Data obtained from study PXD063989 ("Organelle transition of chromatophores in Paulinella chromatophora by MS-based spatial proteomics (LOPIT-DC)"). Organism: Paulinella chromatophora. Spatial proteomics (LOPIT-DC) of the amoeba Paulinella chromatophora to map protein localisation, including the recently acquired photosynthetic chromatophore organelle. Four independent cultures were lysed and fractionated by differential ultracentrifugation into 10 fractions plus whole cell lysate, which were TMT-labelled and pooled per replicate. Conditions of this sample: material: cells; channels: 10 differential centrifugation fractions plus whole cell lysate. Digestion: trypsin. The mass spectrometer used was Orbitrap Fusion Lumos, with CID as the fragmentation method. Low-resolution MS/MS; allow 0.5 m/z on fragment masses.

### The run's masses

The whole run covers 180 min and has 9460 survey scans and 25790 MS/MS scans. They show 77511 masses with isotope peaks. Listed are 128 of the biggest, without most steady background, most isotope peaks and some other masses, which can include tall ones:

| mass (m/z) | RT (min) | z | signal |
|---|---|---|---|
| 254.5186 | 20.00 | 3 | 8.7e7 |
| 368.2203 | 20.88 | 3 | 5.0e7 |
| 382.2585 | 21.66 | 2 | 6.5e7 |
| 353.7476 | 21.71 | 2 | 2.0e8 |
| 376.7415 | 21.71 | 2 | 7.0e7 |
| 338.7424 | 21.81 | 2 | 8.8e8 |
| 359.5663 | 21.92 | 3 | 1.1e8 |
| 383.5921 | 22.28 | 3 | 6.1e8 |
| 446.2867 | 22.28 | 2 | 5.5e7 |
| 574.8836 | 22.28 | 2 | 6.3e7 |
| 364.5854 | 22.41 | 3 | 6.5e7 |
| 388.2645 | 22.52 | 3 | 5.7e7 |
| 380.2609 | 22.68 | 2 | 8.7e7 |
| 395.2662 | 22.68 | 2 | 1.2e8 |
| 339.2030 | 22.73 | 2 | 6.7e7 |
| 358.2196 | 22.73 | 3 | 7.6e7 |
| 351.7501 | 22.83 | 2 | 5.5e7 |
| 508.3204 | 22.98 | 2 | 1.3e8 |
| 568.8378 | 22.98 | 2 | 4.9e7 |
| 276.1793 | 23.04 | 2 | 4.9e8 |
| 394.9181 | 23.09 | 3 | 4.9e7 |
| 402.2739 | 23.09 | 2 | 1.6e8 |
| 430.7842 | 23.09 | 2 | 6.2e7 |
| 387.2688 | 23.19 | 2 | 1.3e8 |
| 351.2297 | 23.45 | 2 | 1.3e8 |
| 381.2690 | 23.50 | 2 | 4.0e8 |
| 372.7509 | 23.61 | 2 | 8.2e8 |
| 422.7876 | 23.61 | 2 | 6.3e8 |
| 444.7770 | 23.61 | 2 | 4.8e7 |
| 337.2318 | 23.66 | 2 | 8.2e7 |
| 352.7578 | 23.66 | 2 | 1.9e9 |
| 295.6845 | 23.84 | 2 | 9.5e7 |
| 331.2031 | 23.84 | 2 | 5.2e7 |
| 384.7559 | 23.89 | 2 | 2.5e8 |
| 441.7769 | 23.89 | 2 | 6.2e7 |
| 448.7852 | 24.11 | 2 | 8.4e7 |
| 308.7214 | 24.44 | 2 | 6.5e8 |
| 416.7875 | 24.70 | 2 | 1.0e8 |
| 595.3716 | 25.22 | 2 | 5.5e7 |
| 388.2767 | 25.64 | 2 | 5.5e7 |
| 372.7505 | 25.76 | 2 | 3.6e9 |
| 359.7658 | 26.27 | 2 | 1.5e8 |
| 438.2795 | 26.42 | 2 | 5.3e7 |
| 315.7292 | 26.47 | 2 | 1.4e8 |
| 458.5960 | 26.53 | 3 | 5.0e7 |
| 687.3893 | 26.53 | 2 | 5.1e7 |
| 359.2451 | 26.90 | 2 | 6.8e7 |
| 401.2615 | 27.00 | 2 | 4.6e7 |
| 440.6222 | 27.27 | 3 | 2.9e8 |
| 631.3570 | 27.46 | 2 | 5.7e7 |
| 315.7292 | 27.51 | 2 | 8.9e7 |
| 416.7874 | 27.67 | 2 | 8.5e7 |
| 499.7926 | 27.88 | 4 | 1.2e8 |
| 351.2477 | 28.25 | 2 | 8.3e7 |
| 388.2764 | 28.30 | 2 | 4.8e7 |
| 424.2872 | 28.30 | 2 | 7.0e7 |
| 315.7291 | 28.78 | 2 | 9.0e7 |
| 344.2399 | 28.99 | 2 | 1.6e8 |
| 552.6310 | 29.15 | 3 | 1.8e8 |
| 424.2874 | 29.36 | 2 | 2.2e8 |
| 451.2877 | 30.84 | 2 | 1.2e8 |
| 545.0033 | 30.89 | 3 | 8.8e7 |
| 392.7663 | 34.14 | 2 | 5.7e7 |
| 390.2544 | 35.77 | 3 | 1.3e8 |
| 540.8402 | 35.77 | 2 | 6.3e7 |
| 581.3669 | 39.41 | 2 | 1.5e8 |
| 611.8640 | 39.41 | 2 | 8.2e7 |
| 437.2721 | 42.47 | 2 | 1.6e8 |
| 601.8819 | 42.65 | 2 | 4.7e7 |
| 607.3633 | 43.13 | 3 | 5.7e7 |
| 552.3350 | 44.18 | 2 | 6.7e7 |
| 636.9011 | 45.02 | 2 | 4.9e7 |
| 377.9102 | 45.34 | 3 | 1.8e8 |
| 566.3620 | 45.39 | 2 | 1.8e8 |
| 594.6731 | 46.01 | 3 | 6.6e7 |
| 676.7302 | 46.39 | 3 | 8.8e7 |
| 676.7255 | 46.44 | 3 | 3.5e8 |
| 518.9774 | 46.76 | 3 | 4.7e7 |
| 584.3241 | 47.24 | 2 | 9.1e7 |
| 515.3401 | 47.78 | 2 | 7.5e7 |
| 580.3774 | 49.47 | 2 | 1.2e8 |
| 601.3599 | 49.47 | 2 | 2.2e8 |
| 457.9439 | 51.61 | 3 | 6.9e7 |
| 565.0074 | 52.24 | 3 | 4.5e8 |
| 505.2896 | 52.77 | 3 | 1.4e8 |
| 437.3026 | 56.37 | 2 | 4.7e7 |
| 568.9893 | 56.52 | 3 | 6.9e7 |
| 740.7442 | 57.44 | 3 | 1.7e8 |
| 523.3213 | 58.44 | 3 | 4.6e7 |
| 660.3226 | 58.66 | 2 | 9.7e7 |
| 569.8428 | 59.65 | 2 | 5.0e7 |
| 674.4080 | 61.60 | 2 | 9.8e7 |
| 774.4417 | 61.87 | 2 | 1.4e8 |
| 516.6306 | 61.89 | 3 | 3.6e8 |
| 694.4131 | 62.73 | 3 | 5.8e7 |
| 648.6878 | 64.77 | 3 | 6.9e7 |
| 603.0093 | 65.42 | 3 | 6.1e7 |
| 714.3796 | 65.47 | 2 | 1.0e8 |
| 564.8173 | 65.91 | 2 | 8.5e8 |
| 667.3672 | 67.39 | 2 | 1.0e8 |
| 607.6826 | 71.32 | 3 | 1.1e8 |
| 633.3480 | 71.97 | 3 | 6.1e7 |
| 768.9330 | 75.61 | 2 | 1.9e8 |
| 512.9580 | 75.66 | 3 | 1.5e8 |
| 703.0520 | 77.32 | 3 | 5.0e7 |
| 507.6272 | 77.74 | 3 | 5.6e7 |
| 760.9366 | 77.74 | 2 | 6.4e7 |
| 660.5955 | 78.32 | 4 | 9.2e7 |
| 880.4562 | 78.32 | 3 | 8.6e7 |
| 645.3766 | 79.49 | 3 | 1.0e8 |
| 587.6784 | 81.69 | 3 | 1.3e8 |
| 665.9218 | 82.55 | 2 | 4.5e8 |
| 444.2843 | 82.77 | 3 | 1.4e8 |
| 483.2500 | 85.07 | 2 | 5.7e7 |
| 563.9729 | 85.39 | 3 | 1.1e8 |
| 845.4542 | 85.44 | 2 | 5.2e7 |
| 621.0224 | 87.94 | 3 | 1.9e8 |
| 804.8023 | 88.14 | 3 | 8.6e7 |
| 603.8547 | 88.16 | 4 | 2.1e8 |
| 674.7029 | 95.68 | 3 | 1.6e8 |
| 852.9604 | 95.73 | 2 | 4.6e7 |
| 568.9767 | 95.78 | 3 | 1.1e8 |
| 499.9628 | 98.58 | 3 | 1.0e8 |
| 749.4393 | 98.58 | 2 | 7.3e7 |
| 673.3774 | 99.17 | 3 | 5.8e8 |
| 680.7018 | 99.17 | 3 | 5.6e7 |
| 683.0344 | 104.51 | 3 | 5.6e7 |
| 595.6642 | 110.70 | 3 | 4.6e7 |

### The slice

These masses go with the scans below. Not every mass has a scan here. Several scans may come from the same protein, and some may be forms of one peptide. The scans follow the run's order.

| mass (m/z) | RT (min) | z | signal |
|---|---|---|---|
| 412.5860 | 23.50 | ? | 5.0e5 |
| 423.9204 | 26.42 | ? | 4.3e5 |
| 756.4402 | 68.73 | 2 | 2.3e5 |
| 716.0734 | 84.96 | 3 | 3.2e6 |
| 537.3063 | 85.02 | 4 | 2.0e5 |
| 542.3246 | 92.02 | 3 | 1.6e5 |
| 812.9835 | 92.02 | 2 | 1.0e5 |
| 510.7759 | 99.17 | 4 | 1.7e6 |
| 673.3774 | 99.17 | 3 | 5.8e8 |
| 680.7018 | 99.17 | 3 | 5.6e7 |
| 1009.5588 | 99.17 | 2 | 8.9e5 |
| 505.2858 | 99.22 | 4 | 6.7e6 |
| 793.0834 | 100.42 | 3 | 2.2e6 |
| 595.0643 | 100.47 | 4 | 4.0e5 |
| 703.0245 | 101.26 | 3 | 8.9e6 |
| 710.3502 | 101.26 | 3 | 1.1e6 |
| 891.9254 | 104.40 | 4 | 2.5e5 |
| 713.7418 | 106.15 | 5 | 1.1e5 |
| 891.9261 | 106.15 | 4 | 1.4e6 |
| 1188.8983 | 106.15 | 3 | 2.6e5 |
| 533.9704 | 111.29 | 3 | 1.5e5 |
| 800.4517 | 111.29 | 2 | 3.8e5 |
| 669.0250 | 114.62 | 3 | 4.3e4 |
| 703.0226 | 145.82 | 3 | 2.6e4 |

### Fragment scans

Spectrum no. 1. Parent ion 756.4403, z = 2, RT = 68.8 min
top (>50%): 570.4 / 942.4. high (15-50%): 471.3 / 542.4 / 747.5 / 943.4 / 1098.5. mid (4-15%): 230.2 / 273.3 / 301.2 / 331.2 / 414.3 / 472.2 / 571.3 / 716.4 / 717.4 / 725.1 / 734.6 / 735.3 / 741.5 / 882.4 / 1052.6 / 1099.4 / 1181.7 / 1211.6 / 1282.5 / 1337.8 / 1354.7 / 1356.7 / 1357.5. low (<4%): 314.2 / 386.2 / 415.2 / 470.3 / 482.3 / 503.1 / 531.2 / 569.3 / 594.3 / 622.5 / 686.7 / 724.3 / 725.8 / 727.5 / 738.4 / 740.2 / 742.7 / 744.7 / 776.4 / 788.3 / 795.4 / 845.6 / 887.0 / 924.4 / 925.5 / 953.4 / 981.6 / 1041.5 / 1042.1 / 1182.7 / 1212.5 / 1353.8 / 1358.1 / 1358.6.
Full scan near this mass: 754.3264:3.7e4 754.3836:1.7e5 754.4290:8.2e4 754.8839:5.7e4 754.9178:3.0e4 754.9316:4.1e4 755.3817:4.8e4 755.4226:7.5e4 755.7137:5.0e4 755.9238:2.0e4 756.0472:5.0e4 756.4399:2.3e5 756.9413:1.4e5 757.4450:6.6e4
Identified fragments: 942.4: y10 | 570.4: b4 | 471.3: b3 | 943.4: y10 isotope | 1098.5: y12 | 542.4: a4 | 747.5: precursor-H2O++ | 301.2: b1 | 414.3: b2 | 1211.6: y13 | 331.2: y3 | 1181.7: b11 | 1052.6: b10 | 273.3: a1 | 571.3: b4 isotope | 1337.8: b13 | 882.4: b8 | 472.2: b3 isotope | 1099.4: y12 isotope | 386.2: a2 | 724.3: b6 | 1041.5: y11 | 981.6: b9 | 1182.7: b11 isotope | 531.2: y5 | 795.4: b7 | 924.4: y10-H2O | 1212.5: y13 isotope | 415.2: b2 isotope | 314.2: y3-NH3
Interpretation: (tmt)-ALGVPGASVAEGVR (99%)

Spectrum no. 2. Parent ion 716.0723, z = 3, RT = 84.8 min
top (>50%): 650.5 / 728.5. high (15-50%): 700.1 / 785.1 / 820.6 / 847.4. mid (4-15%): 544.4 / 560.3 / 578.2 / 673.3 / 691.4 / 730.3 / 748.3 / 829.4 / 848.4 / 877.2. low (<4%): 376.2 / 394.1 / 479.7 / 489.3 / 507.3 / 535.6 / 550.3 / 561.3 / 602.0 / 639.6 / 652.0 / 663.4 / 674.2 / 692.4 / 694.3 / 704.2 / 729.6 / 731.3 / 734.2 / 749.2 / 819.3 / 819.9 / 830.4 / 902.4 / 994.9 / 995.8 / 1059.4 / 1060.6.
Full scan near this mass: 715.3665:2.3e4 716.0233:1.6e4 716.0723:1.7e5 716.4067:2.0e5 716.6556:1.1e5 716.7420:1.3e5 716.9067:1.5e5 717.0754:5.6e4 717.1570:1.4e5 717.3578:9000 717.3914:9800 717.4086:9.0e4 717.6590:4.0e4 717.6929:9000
Identified fragments: 650.5: y11++ | 728.5: y13++ | 785.1: y14++ | 847.4: b8 | 700.1: y12++ | 820.6: y15++ | 691.4: b6 | 673.3: b6-H2O or y18+++ | 560.3: b5-H2O | 829.4: b8-H2O | 578.2: b5 | 848.4: b8 isotope | 748.3: b7 | 376.2: y1 | 692.4: b6 isotope | 507.3: b4 | 639.6: y17+++ | 830.4: b8-H2O isotope | 749.2: b7 isotope | 561.3: b5-H2O isotope
Interpretation: ETYLALGVPGASVAEGVRK(tmt) (90%)

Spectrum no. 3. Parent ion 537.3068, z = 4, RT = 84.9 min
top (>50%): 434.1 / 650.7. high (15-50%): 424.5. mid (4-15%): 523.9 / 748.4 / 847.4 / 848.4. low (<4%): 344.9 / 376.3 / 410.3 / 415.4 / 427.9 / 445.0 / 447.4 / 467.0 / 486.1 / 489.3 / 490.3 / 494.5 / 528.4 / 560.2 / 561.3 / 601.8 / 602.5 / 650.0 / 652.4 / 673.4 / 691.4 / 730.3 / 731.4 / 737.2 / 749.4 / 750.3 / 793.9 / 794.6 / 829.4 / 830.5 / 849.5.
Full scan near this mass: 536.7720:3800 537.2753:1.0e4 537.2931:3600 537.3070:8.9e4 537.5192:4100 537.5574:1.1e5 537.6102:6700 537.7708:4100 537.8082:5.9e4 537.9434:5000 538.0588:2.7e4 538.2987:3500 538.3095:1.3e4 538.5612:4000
The same neutral mass as scan 2, at another charge and at about the same time. The peaks in common include scan 2's b7, b8, y1 and y11++.
Identified fragments: 434.1: y11+++ | 650.7: y11++ | 424.5: b8++ | 847.4: b8 | 848.4: b8 isotope | 748.4: b7 | 523.9: y14+++ | 445.0: y6++ | 560.2: b5-H2O | 829.4: b8-H2O | 486.1: y13+++ | 489.3: b4-H2O | 376.3: y1 | 344.9: y4++ | 830.5: b8-H2O isotope | 561.3: b5-H2O isotope | 490.3: b4-H2O isotope
Interpretation: ETYLALGVPGASVAEGVRK(tmt) (99%)

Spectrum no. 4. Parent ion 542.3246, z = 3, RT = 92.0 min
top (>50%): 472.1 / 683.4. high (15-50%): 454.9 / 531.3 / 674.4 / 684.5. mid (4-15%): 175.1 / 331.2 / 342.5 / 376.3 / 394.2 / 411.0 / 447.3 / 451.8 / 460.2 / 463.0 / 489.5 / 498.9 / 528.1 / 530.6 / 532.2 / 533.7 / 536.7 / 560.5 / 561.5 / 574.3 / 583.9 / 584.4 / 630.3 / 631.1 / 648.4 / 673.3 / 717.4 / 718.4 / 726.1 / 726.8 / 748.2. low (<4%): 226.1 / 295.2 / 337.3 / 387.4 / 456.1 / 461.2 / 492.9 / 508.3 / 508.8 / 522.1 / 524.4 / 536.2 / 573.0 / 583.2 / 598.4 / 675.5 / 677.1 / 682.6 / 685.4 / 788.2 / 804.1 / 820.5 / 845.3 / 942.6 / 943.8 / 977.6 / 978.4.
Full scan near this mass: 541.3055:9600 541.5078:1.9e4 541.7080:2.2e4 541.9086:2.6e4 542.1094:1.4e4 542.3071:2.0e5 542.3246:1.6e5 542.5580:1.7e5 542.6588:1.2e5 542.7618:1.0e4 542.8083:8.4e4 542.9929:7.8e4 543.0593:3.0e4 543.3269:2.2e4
Against scan 1, this peptide measures about 113.09 Da heavier. The peaks in common include that scan's y3, y5 and y10. Moved by the same mass: that scan's b3 to 584.4 (b4 here), b4 to 683.4 (b5 here).
Identified fragments: 472.1: y10++ | 683.4: b5 | 684.5: b5 isotope | 531.3: y5 | 454.9: b8++ | 726.1: b14++ | 463.0: y10-H2O++ | 583.9: b11++ | 489.5: b9-H2O++ | 574.3: b11-H2O++ | 532.2: y5 isotope | 331.2: y3 | 584.4: b4 | 717.4: y7 | 460.2: y4 | 630.3: y6 | 175.1: y1 | 942.6: y10 | 461.2: y4 isotope
Interpretation: (tmt)-LALGVPGASVAEGVR (99%)

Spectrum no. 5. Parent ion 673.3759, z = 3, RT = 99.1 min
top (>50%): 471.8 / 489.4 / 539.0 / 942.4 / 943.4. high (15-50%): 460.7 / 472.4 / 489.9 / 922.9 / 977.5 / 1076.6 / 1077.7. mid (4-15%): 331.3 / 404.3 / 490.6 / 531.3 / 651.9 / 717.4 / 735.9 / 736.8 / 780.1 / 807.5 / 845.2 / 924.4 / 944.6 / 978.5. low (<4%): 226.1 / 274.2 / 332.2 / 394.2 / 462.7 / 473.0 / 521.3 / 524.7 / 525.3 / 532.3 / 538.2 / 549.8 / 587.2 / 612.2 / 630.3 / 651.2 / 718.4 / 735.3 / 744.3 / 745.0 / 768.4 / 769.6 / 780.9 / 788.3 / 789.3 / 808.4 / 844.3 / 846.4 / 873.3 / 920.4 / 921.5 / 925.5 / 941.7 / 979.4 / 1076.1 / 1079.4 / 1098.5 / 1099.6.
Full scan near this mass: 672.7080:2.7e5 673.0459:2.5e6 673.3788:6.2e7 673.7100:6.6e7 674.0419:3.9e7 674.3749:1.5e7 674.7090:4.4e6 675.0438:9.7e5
Relative to scan 4, the neutral mass is about 393.15 Da heavier. Recurring here: that scan's y5, y6, y7, y10 and y10++. Shifted by that mass, divided by the ion's charge: scan 4's b4 to 977.5 (b7 here), b5 to 1076.6 (b8 here), b14++ to 922.9 (b17++ here).
Identified fragments: 539.0: b8++ | 942.4: y10 | 471.8: y10++ | 489.4: b7++ | 943.4: y10 isotope | 1076.6: b8 | 922.9: b17++ | 460.7: b6++ | 977.5: b7 | 978.5: b7 isotope | 531.3: y5 | 807.5: b5 | 717.4: y7 | 873.3: b16++ | 920.4: b6 | 808.4: b5 isotope | 630.3: y6 | 921.5: b6 isotope | 521.3: y11++ | 788.3: y8 | 532.3: y5 isotope | 789.3: y8 isotope
Interpretation: (tmt)-ETYLALGVPGASVAEGVR (99%)

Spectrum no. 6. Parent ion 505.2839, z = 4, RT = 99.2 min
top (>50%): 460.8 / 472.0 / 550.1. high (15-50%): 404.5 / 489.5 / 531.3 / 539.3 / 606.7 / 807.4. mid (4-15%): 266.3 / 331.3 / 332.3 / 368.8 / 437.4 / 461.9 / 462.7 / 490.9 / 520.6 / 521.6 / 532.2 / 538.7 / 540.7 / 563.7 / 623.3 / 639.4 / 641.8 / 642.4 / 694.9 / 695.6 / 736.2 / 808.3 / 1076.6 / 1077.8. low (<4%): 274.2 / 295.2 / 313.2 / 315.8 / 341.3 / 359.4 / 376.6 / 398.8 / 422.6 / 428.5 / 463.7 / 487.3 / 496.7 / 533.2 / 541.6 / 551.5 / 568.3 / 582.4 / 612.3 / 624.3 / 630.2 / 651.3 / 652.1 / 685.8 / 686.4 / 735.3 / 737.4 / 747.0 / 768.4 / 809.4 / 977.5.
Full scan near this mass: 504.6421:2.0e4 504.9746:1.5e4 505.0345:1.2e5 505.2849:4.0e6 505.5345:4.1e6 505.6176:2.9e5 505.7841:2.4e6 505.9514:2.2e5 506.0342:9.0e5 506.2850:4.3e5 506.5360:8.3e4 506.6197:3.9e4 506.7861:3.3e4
The same neutral mass as scan 5, in a different charge state and at about the same time. Recurring here: scan 5's b5, b6++, b7, b7++, b8, y5, y10++ and y11++.
Identified fragments: 460.8: b6++ | 472.0: y10++ | 550.1: y12++ | 404.5: b5++ | 531.3: y5 | 489.5: b7++ | 807.4: b5 | 331.3: y3 | 808.3: b5 isotope | 521.6: y11++ | 368.8: b4++ | 532.2: y5 isotope | 623.3: b3 | 641.8: y14++ | 1076.6: b8 | 694.9: b12++ | 612.3: y6-H2O | 315.8: y6++ | 977.5: b7 | 313.2: y3-H2O | 624.3: b3 isotope | 274.2: y2
Interpretation: (tmt)-ETYLALGVPGASVAEGVR (99%)

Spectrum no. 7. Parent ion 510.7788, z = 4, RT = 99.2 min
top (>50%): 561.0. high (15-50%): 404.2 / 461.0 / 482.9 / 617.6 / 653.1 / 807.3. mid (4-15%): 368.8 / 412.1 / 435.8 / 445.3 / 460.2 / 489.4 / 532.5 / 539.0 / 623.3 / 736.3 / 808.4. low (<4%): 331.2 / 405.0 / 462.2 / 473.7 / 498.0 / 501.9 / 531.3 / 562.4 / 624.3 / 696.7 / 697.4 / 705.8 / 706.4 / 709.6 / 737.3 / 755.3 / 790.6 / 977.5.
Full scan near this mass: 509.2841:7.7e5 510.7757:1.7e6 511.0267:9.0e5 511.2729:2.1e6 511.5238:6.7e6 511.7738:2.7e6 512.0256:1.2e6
Identified fragments: 561.0: y12++ | 461.0: b6++ | 482.9: y10++ | 617.6: y13++ | 404.2: b5++ | 807.3: b5 | 653.1: y14++ | 489.4: b7++ | 532.5: y11++ | 808.4: b5 isotope | 539.0: b8++ | 736.3: b4 | 623.3: b3 | 460.2: b2 | 473.7: y10-H2O++ | 737.3: b4 isotope | 624.3: b3 isotope | 977.5: b7
Interpretation: (tmt)-ETYLALGVPGASVAEGVR + a sodium ion in place of a proton (+21.982 Da) (site open) (40%)

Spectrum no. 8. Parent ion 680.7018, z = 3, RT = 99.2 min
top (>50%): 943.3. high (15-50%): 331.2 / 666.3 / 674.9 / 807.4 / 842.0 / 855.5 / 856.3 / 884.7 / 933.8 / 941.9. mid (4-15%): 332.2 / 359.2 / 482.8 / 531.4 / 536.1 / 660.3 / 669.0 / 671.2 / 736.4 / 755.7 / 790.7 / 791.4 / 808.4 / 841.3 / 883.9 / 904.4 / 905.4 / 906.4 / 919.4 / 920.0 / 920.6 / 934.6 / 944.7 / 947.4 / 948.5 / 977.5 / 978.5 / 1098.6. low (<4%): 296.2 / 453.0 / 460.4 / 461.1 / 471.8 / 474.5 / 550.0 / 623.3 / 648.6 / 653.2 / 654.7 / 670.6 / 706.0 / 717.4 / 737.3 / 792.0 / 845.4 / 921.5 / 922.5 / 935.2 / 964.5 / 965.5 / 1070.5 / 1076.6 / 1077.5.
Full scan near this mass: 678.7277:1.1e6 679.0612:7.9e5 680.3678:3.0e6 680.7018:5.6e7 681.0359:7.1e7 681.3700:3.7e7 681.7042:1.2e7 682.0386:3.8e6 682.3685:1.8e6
Identified fragments: none
Interpretation: unassigned

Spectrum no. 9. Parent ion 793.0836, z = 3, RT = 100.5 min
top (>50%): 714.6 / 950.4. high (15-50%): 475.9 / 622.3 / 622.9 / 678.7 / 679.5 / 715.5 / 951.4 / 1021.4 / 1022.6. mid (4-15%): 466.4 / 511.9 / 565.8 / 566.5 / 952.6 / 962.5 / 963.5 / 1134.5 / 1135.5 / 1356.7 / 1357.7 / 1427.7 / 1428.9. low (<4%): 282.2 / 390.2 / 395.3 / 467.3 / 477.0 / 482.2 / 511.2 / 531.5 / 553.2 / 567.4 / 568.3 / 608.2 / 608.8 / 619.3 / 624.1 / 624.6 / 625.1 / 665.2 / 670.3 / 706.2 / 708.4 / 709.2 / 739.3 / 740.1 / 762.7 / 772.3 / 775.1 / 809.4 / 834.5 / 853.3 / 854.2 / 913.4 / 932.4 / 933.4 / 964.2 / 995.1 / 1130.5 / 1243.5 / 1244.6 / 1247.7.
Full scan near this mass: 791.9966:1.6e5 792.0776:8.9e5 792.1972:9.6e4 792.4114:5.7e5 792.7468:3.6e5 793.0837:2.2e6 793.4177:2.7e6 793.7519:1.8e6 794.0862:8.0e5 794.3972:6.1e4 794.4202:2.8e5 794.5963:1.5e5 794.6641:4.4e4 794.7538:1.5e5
Identified fragments: 714.6: b11++ | 950.4: y9 | 951.4: y9 isotope | 678.7: b10++ | 475.9: y9++ | 622.3: b9++ | 1021.4: y10 | 962.5: b6 | 565.8: b8++ | 1427.7: b11 | 963.5: b6 isotope | 1356.7: b10 | 1134.5: y11 | 1428.9: b11 isotope | 1357.7: b10 isotope | 708.4: y14++ | 553.2: y4 | 706.2: b4 | 1130.5: b8 | 390.2: y3 | 619.3: b3 | 511.2: y10++ | 1243.5: b9 | 853.3: y8 | 932.4: y9-H2O | 1244.6: b9 isotope | 933.4: y9-H2O isotope
Interpretation: (tmt)-ELFSQQPALIAPGGN(deam)AYTNR (90%)

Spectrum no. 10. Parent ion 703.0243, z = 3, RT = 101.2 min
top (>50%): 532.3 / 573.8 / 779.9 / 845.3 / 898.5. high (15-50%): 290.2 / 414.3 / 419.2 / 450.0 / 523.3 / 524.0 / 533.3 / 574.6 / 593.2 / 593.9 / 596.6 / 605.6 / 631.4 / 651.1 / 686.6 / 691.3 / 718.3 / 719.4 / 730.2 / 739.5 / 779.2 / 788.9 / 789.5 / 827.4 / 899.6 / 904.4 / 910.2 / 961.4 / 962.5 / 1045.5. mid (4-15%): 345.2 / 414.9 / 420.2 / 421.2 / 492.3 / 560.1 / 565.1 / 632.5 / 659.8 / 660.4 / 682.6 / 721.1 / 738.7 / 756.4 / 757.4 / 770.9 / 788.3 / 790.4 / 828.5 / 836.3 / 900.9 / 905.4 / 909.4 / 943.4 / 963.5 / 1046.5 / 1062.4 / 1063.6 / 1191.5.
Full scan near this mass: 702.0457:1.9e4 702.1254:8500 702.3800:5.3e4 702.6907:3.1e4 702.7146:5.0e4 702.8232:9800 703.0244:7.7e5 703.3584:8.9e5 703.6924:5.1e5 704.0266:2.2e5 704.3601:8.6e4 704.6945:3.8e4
Identified fragments: 845.3: b14++ | 532.3: y4 | 573.8: b8++ | 898.5: b6 | 961.4: y9 | 419.2: y3 | 718.3: y6 | 899.6: b6 isotope | 631.4: y5 | 962.5: y9 isotope | 593.2: b3 or b9-H2O++ | 827.4: b5 | 533.3: y4 isotope | 1045.5: b7 | 290.2: y2 | 719.4: y6 isotope | 904.4: y8 | 789.5: y7 | 605.6: y11++ | 788.9: b13++ | 738.7: b12++ | 1062.4: y10 | 632.5: y5 isotope | 1046.5: b7 isotope | 1063.6: y10 isotope | 909.4: b15++ | 492.3: b2 | 659.8: b10++ | 756.4: b4 | 828.5: b5 isotope | 905.4: y8 isotope | 420.2: y3 isotope | 757.4: b4 isotope | 943.4: y9-H2O | 1191.5: y11-H2O | 790.4: y7 isotope
Interpretation: (tmt)-YVTYAAFTGDASVLEDR (99%)

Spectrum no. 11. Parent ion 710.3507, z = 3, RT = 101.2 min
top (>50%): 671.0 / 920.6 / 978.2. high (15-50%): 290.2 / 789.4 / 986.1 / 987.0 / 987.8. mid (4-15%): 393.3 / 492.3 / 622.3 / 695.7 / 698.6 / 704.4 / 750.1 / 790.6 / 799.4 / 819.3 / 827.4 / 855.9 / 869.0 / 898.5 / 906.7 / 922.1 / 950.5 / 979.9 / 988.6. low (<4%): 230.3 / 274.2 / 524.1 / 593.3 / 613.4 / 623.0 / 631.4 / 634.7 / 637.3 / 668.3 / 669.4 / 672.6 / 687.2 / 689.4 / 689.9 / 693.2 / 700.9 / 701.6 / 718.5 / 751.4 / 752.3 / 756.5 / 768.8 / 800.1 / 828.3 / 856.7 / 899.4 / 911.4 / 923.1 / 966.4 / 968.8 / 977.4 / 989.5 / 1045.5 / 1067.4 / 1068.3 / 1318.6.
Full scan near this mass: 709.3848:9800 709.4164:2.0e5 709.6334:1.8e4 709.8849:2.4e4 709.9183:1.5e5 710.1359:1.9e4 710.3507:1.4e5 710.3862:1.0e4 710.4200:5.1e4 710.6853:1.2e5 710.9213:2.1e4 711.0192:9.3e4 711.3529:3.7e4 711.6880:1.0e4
Identified fragments: 920.6: b15++ | 978.2: b16++ | 671.0: b10++ | 789.4: y7 | 290.2: y2 | 898.5: b6 | 869.0: y16++ | 855.9: b14++ | 827.4: b5 | 750.1: b12++ | 704.4: precursor-H2O+++ | 819.3: y15++ | 393.3: b1 | 911.4: b15-H2O++ | 899.4: b6 isotope | 966.4: y9-NH3 | 613.4: y5-H2O | 756.5: b4 | 631.4: y5 | 768.8: y14++ | 828.3: b5 isotope
Interpretation: (tmt)-YVTYAAFTGDASVLEDR, carrying a sodium ion in place of a proton (+21.982 Da) at an undetermined site (40%)

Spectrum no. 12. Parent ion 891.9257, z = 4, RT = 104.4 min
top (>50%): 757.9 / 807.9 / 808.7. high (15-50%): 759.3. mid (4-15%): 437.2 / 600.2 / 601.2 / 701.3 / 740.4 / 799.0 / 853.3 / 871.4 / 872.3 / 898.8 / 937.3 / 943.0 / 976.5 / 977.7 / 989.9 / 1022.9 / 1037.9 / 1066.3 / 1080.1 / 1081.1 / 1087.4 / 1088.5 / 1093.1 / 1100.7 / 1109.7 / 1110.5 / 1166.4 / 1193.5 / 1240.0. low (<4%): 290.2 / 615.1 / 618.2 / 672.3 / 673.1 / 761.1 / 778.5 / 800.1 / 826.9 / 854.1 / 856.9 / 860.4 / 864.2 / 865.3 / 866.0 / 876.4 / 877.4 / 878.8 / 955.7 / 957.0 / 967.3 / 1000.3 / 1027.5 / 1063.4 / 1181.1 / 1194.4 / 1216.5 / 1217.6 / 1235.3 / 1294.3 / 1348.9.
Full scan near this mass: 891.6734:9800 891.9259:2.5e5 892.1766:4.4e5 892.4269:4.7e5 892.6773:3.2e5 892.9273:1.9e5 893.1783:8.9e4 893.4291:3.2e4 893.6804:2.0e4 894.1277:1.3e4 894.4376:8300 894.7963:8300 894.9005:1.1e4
Identified fragments: 757.9: b13++ or y6 | 807.9: b14++ | 871.4: y7 | 600.2: y4 | 701.3: y5 | 1166.4: b21++ | 799.0: b14-H2O++ | 437.2: y3 | 1087.4: y9 | 872.3: y7 isotope | 1109.7: b20++ | 601.2: y4 isotope | 853.3: y7-H2O | 740.4: y6-H2O | 898.8: y15++ | 1088.5: y9 isotope | 1000.3: y8 | 290.2: y2 | 1216.5: y10-H2O
Interpretation: (tmt)-ASAISIANDRN(deam)GITPGDC(cam)SSLM(ox)SEIGTYFDR (80%); alternatively (tmt)-ASAISIAN(deam)DRNGITPGDC(cam)SSLM(ox)SEIGTYFDR (15%)

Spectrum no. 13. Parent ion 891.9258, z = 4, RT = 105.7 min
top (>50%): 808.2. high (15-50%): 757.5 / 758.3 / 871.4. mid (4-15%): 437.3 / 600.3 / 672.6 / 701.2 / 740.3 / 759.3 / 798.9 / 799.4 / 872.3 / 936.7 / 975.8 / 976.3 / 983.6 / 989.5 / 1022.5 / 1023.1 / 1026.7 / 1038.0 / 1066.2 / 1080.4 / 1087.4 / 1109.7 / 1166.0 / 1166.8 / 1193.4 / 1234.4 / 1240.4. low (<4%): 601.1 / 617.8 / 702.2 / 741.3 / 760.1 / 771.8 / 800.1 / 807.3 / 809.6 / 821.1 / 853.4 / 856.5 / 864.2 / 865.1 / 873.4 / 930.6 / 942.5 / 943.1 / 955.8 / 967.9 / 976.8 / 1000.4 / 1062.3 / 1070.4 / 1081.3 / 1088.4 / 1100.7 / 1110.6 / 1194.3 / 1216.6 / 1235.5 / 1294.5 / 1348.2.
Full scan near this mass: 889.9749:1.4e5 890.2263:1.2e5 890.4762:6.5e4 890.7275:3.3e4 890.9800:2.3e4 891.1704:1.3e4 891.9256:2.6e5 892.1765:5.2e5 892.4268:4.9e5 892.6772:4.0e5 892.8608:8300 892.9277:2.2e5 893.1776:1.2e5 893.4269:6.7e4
Identified fragments: 808.2: b14++ | 757.5: b13++ | 758.3: y6 | 871.4: y7 | 759.3: y6 isotope | 600.3: y4 | 1087.4: y9 | 1166.0: b21++ | 701.2: y5 | 872.3: y7 isotope | 437.3: y3 | 1022.5: b18++ | 740.3: y6-H2O | 1234.4: y10 | 601.1: y4 isotope | 1088.4: y9 isotope | 1235.5: y10 isotope | 1000.4: y8 | 942.5: b17++ | 856.5: b15++ | 853.4: y7-H2O | 702.2: y5 isotope | 1070.4: y9-NH3
Interpretation: (tmt)-ASAISIANDRN(deam)GITPGDC(cam)SSLM(ox)SEIGTYFDR (85%); alternatively (tmt)-ASAISIAN(deam)DRNGITPGDC(cam)SSLM(ox)SEIGTYFDR (10%)

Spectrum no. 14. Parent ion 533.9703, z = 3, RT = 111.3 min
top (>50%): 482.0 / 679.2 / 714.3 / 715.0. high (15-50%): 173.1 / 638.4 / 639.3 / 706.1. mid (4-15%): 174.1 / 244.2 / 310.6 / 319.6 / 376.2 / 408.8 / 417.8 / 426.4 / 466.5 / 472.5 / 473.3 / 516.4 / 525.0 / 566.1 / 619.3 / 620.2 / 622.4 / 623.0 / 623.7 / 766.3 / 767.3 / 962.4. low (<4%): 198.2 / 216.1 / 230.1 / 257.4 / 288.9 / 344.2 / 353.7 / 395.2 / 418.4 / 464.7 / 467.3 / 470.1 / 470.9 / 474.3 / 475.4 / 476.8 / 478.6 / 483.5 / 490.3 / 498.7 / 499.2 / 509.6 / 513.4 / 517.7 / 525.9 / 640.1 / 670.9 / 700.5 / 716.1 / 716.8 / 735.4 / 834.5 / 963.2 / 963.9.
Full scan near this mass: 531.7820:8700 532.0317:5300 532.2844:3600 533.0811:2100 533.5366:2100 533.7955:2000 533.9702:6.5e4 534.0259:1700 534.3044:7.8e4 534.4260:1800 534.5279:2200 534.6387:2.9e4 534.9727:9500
Against scan 9, this peptide measures about 777.34 Da lighter. Recurring here: scan 9's b3, b6, b9++, b10++ and b11++. Shifted by that mass: that scan's y9 to 173.1 (y2 here), y10 to 244.2 (y3 here).
Identified fragments: 679.2: b10++ | 482.0: b6++ | 714.3: b11++ | 173.1: y2 | 638.4: y7 | 639.3: y7 isotope | 417.8: b5++ | 619.3: b3 | 622.4: b9++ | 962.4: b6 | 244.2: y3 | 766.3: y8 | 963.2: b6 isotope | 834.5: b5 | 470.1: y5
Interpretation: (tmt)-ELFSQQPALIAPG (99%)

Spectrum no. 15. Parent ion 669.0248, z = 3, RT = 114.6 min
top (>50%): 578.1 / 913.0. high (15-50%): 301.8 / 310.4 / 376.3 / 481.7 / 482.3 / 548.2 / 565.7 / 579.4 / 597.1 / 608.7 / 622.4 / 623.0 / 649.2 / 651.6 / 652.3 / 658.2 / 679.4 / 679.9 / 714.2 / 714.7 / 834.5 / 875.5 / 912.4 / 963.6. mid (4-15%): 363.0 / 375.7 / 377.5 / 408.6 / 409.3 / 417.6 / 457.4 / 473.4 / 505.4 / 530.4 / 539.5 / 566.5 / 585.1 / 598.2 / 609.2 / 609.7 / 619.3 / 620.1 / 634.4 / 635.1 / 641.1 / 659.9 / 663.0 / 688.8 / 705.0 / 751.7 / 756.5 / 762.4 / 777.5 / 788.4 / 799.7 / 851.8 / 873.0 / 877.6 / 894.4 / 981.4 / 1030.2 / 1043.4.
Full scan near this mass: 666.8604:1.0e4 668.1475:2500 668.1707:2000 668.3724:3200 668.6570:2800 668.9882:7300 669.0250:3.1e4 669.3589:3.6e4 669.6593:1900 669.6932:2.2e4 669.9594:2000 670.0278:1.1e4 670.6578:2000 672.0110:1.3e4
Relative to scan 14, the neutral mass is about 405.16 Da heavier. Shared peaks include that scan's b3, b5, b9++, b10++ and b11++. Shifted by that mass: scan 14's y2 to 578.1 (y6 here), y3 to 649.2 (y7 here), y5 to 875.5 (y9 here), y7 to 1043.4 (y11 here).
Identified fragments: 578.1: y6 | 714.7: b11++ | 622.4: b9++ | 679.4: b10++ | 649.2: y7 | 834.5: b5 | 875.5: y9 | 762.4: y8 | 1043.4: y11 | 619.3: b3
Interpretation: (tmt)-ELFSQQPALIAPGGNAY (90%)

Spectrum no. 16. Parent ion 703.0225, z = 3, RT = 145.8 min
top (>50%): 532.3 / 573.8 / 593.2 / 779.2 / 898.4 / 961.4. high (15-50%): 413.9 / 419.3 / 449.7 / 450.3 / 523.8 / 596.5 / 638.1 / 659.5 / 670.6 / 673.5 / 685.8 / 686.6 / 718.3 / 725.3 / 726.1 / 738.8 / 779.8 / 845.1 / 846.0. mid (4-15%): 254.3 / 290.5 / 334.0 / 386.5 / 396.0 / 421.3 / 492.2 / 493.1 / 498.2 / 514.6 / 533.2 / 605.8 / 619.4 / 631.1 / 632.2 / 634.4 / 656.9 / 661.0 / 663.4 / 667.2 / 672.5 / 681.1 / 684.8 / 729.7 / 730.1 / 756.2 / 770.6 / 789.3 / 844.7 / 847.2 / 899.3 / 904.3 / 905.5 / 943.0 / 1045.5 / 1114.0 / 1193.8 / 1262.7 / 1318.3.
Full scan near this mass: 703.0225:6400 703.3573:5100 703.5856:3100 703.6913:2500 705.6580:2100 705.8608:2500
Same precursor as scan 10, but 45 min later. The peaks in common include scan 10's b14++, y3, y5, y6, y7, y8, y9 and y11++.
Identified fragments: 779.2: b13-H2O++ | 593.2: b3 or b9-H2O++ | 961.4: y9 | 573.8: b8++ | 898.4: b6 | 419.3: y3 | 845.1: b14++ | 718.3: y6 | 738.8: b12++ | 756.2: b4 | 904.3: y8 | 631.1: y5 | 605.8: y11++ | 492.2: b2 | 789.3: y7 | 899.3: b6 isotope | 1262.7: y12-H2O | 667.2: y13-H2O++ | 1045.5: b7
Interpretation: (tmt)-YVTYAAFTGDASVLEDR (99%)

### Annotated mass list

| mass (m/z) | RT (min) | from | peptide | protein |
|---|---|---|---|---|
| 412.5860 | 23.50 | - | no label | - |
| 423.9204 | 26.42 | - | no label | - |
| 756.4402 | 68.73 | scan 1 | (tmt)-ALGVPGASVAEGVR | cpcB |
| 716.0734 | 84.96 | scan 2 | ETYLALGVPGASVAEGVRK(tmt) | cpcB |
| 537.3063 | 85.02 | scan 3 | ETYLALGVPGASVAEGVRK(tmt) | cpcB |
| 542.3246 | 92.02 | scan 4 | (tmt)-LALGVPGASVAEGVR | cpcB |
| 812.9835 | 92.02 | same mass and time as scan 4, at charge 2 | (tmt)-LALGVPGASVAEGVR | cpcB |
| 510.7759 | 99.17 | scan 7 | (tmt)-ETYLALGVPGASVAEGVR plus a sodium ion in place of a proton (+21.982 Da), site not determined (only a guess) | cpcB, if the peptide is right |
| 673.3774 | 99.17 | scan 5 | (tmt)-ETYLALGVPGASVAEGVR | cpcB |
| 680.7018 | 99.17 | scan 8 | no label | - |
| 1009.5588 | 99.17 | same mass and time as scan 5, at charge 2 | (tmt)-ETYLALGVPGASVAEGVR | cpcB |
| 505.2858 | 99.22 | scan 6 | (tmt)-ETYLALGVPGASVAEGVR | cpcB |
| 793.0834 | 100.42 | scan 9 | (tmt)-ELFSQQPALIAPGGN(deam)AYTNR | cpcB |
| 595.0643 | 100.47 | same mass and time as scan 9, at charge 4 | (tmt)-ELFSQQPALIAPGGN(deam)AYTNR | cpcB |
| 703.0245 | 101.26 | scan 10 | (tmt)-YVTYAAFTGDASVLEDR | cpcB |
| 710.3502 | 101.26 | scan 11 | (tmt)-YVTYAAFTGDASVLEDR + a sodium ion in place of a proton (+21.982 Da) (site open) (only a guess) | cpcB, if the peptide is right |
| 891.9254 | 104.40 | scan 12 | (tmt)-ASAISIANDRN(deam)GITPGDC(cam)SSLM(ox)SEIGTYFDR (site uncertain) | cpcB |
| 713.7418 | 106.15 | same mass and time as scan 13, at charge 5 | (tmt)-ASAISIANDRN(deam)GITPGDC(cam)SSLM(ox)SEIGTYFDR (site uncertain) | cpcB |
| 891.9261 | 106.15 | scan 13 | (tmt)-ASAISIANDRN(deam)GITPGDC(cam)SSLM(ox)SEIGTYFDR (site uncertain) | cpcB |
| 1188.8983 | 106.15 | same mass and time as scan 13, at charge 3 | (tmt)-ASAISIANDRN(deam)GITPGDC(cam)SSLM(ox)SEIGTYFDR (site uncertain) | cpcB |
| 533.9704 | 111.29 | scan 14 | (tmt)-ELFSQQPALIAPG | cpcB |
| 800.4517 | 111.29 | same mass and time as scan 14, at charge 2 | (tmt)-ELFSQQPALIAPG | cpcB |
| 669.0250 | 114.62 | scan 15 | (tmt)-ELFSQQPALIAPGGNAY | cpcB |
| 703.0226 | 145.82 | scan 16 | (tmt)-YVTYAAFTGDASVLEDR | cpcB |

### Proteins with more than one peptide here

- Scans 1, 2, 3, 4, 5, 6, 9, 10, 12, 13, 14, 15 and 16: 9 peptides of Phycocyanin beta subunit (cpcB, B1X534, Paulinella chromatophora). These scans cover residues 58-77, 92-108, 115-133 and 136-166 of its 172 residues. Scans 7 and 11 may belong here too.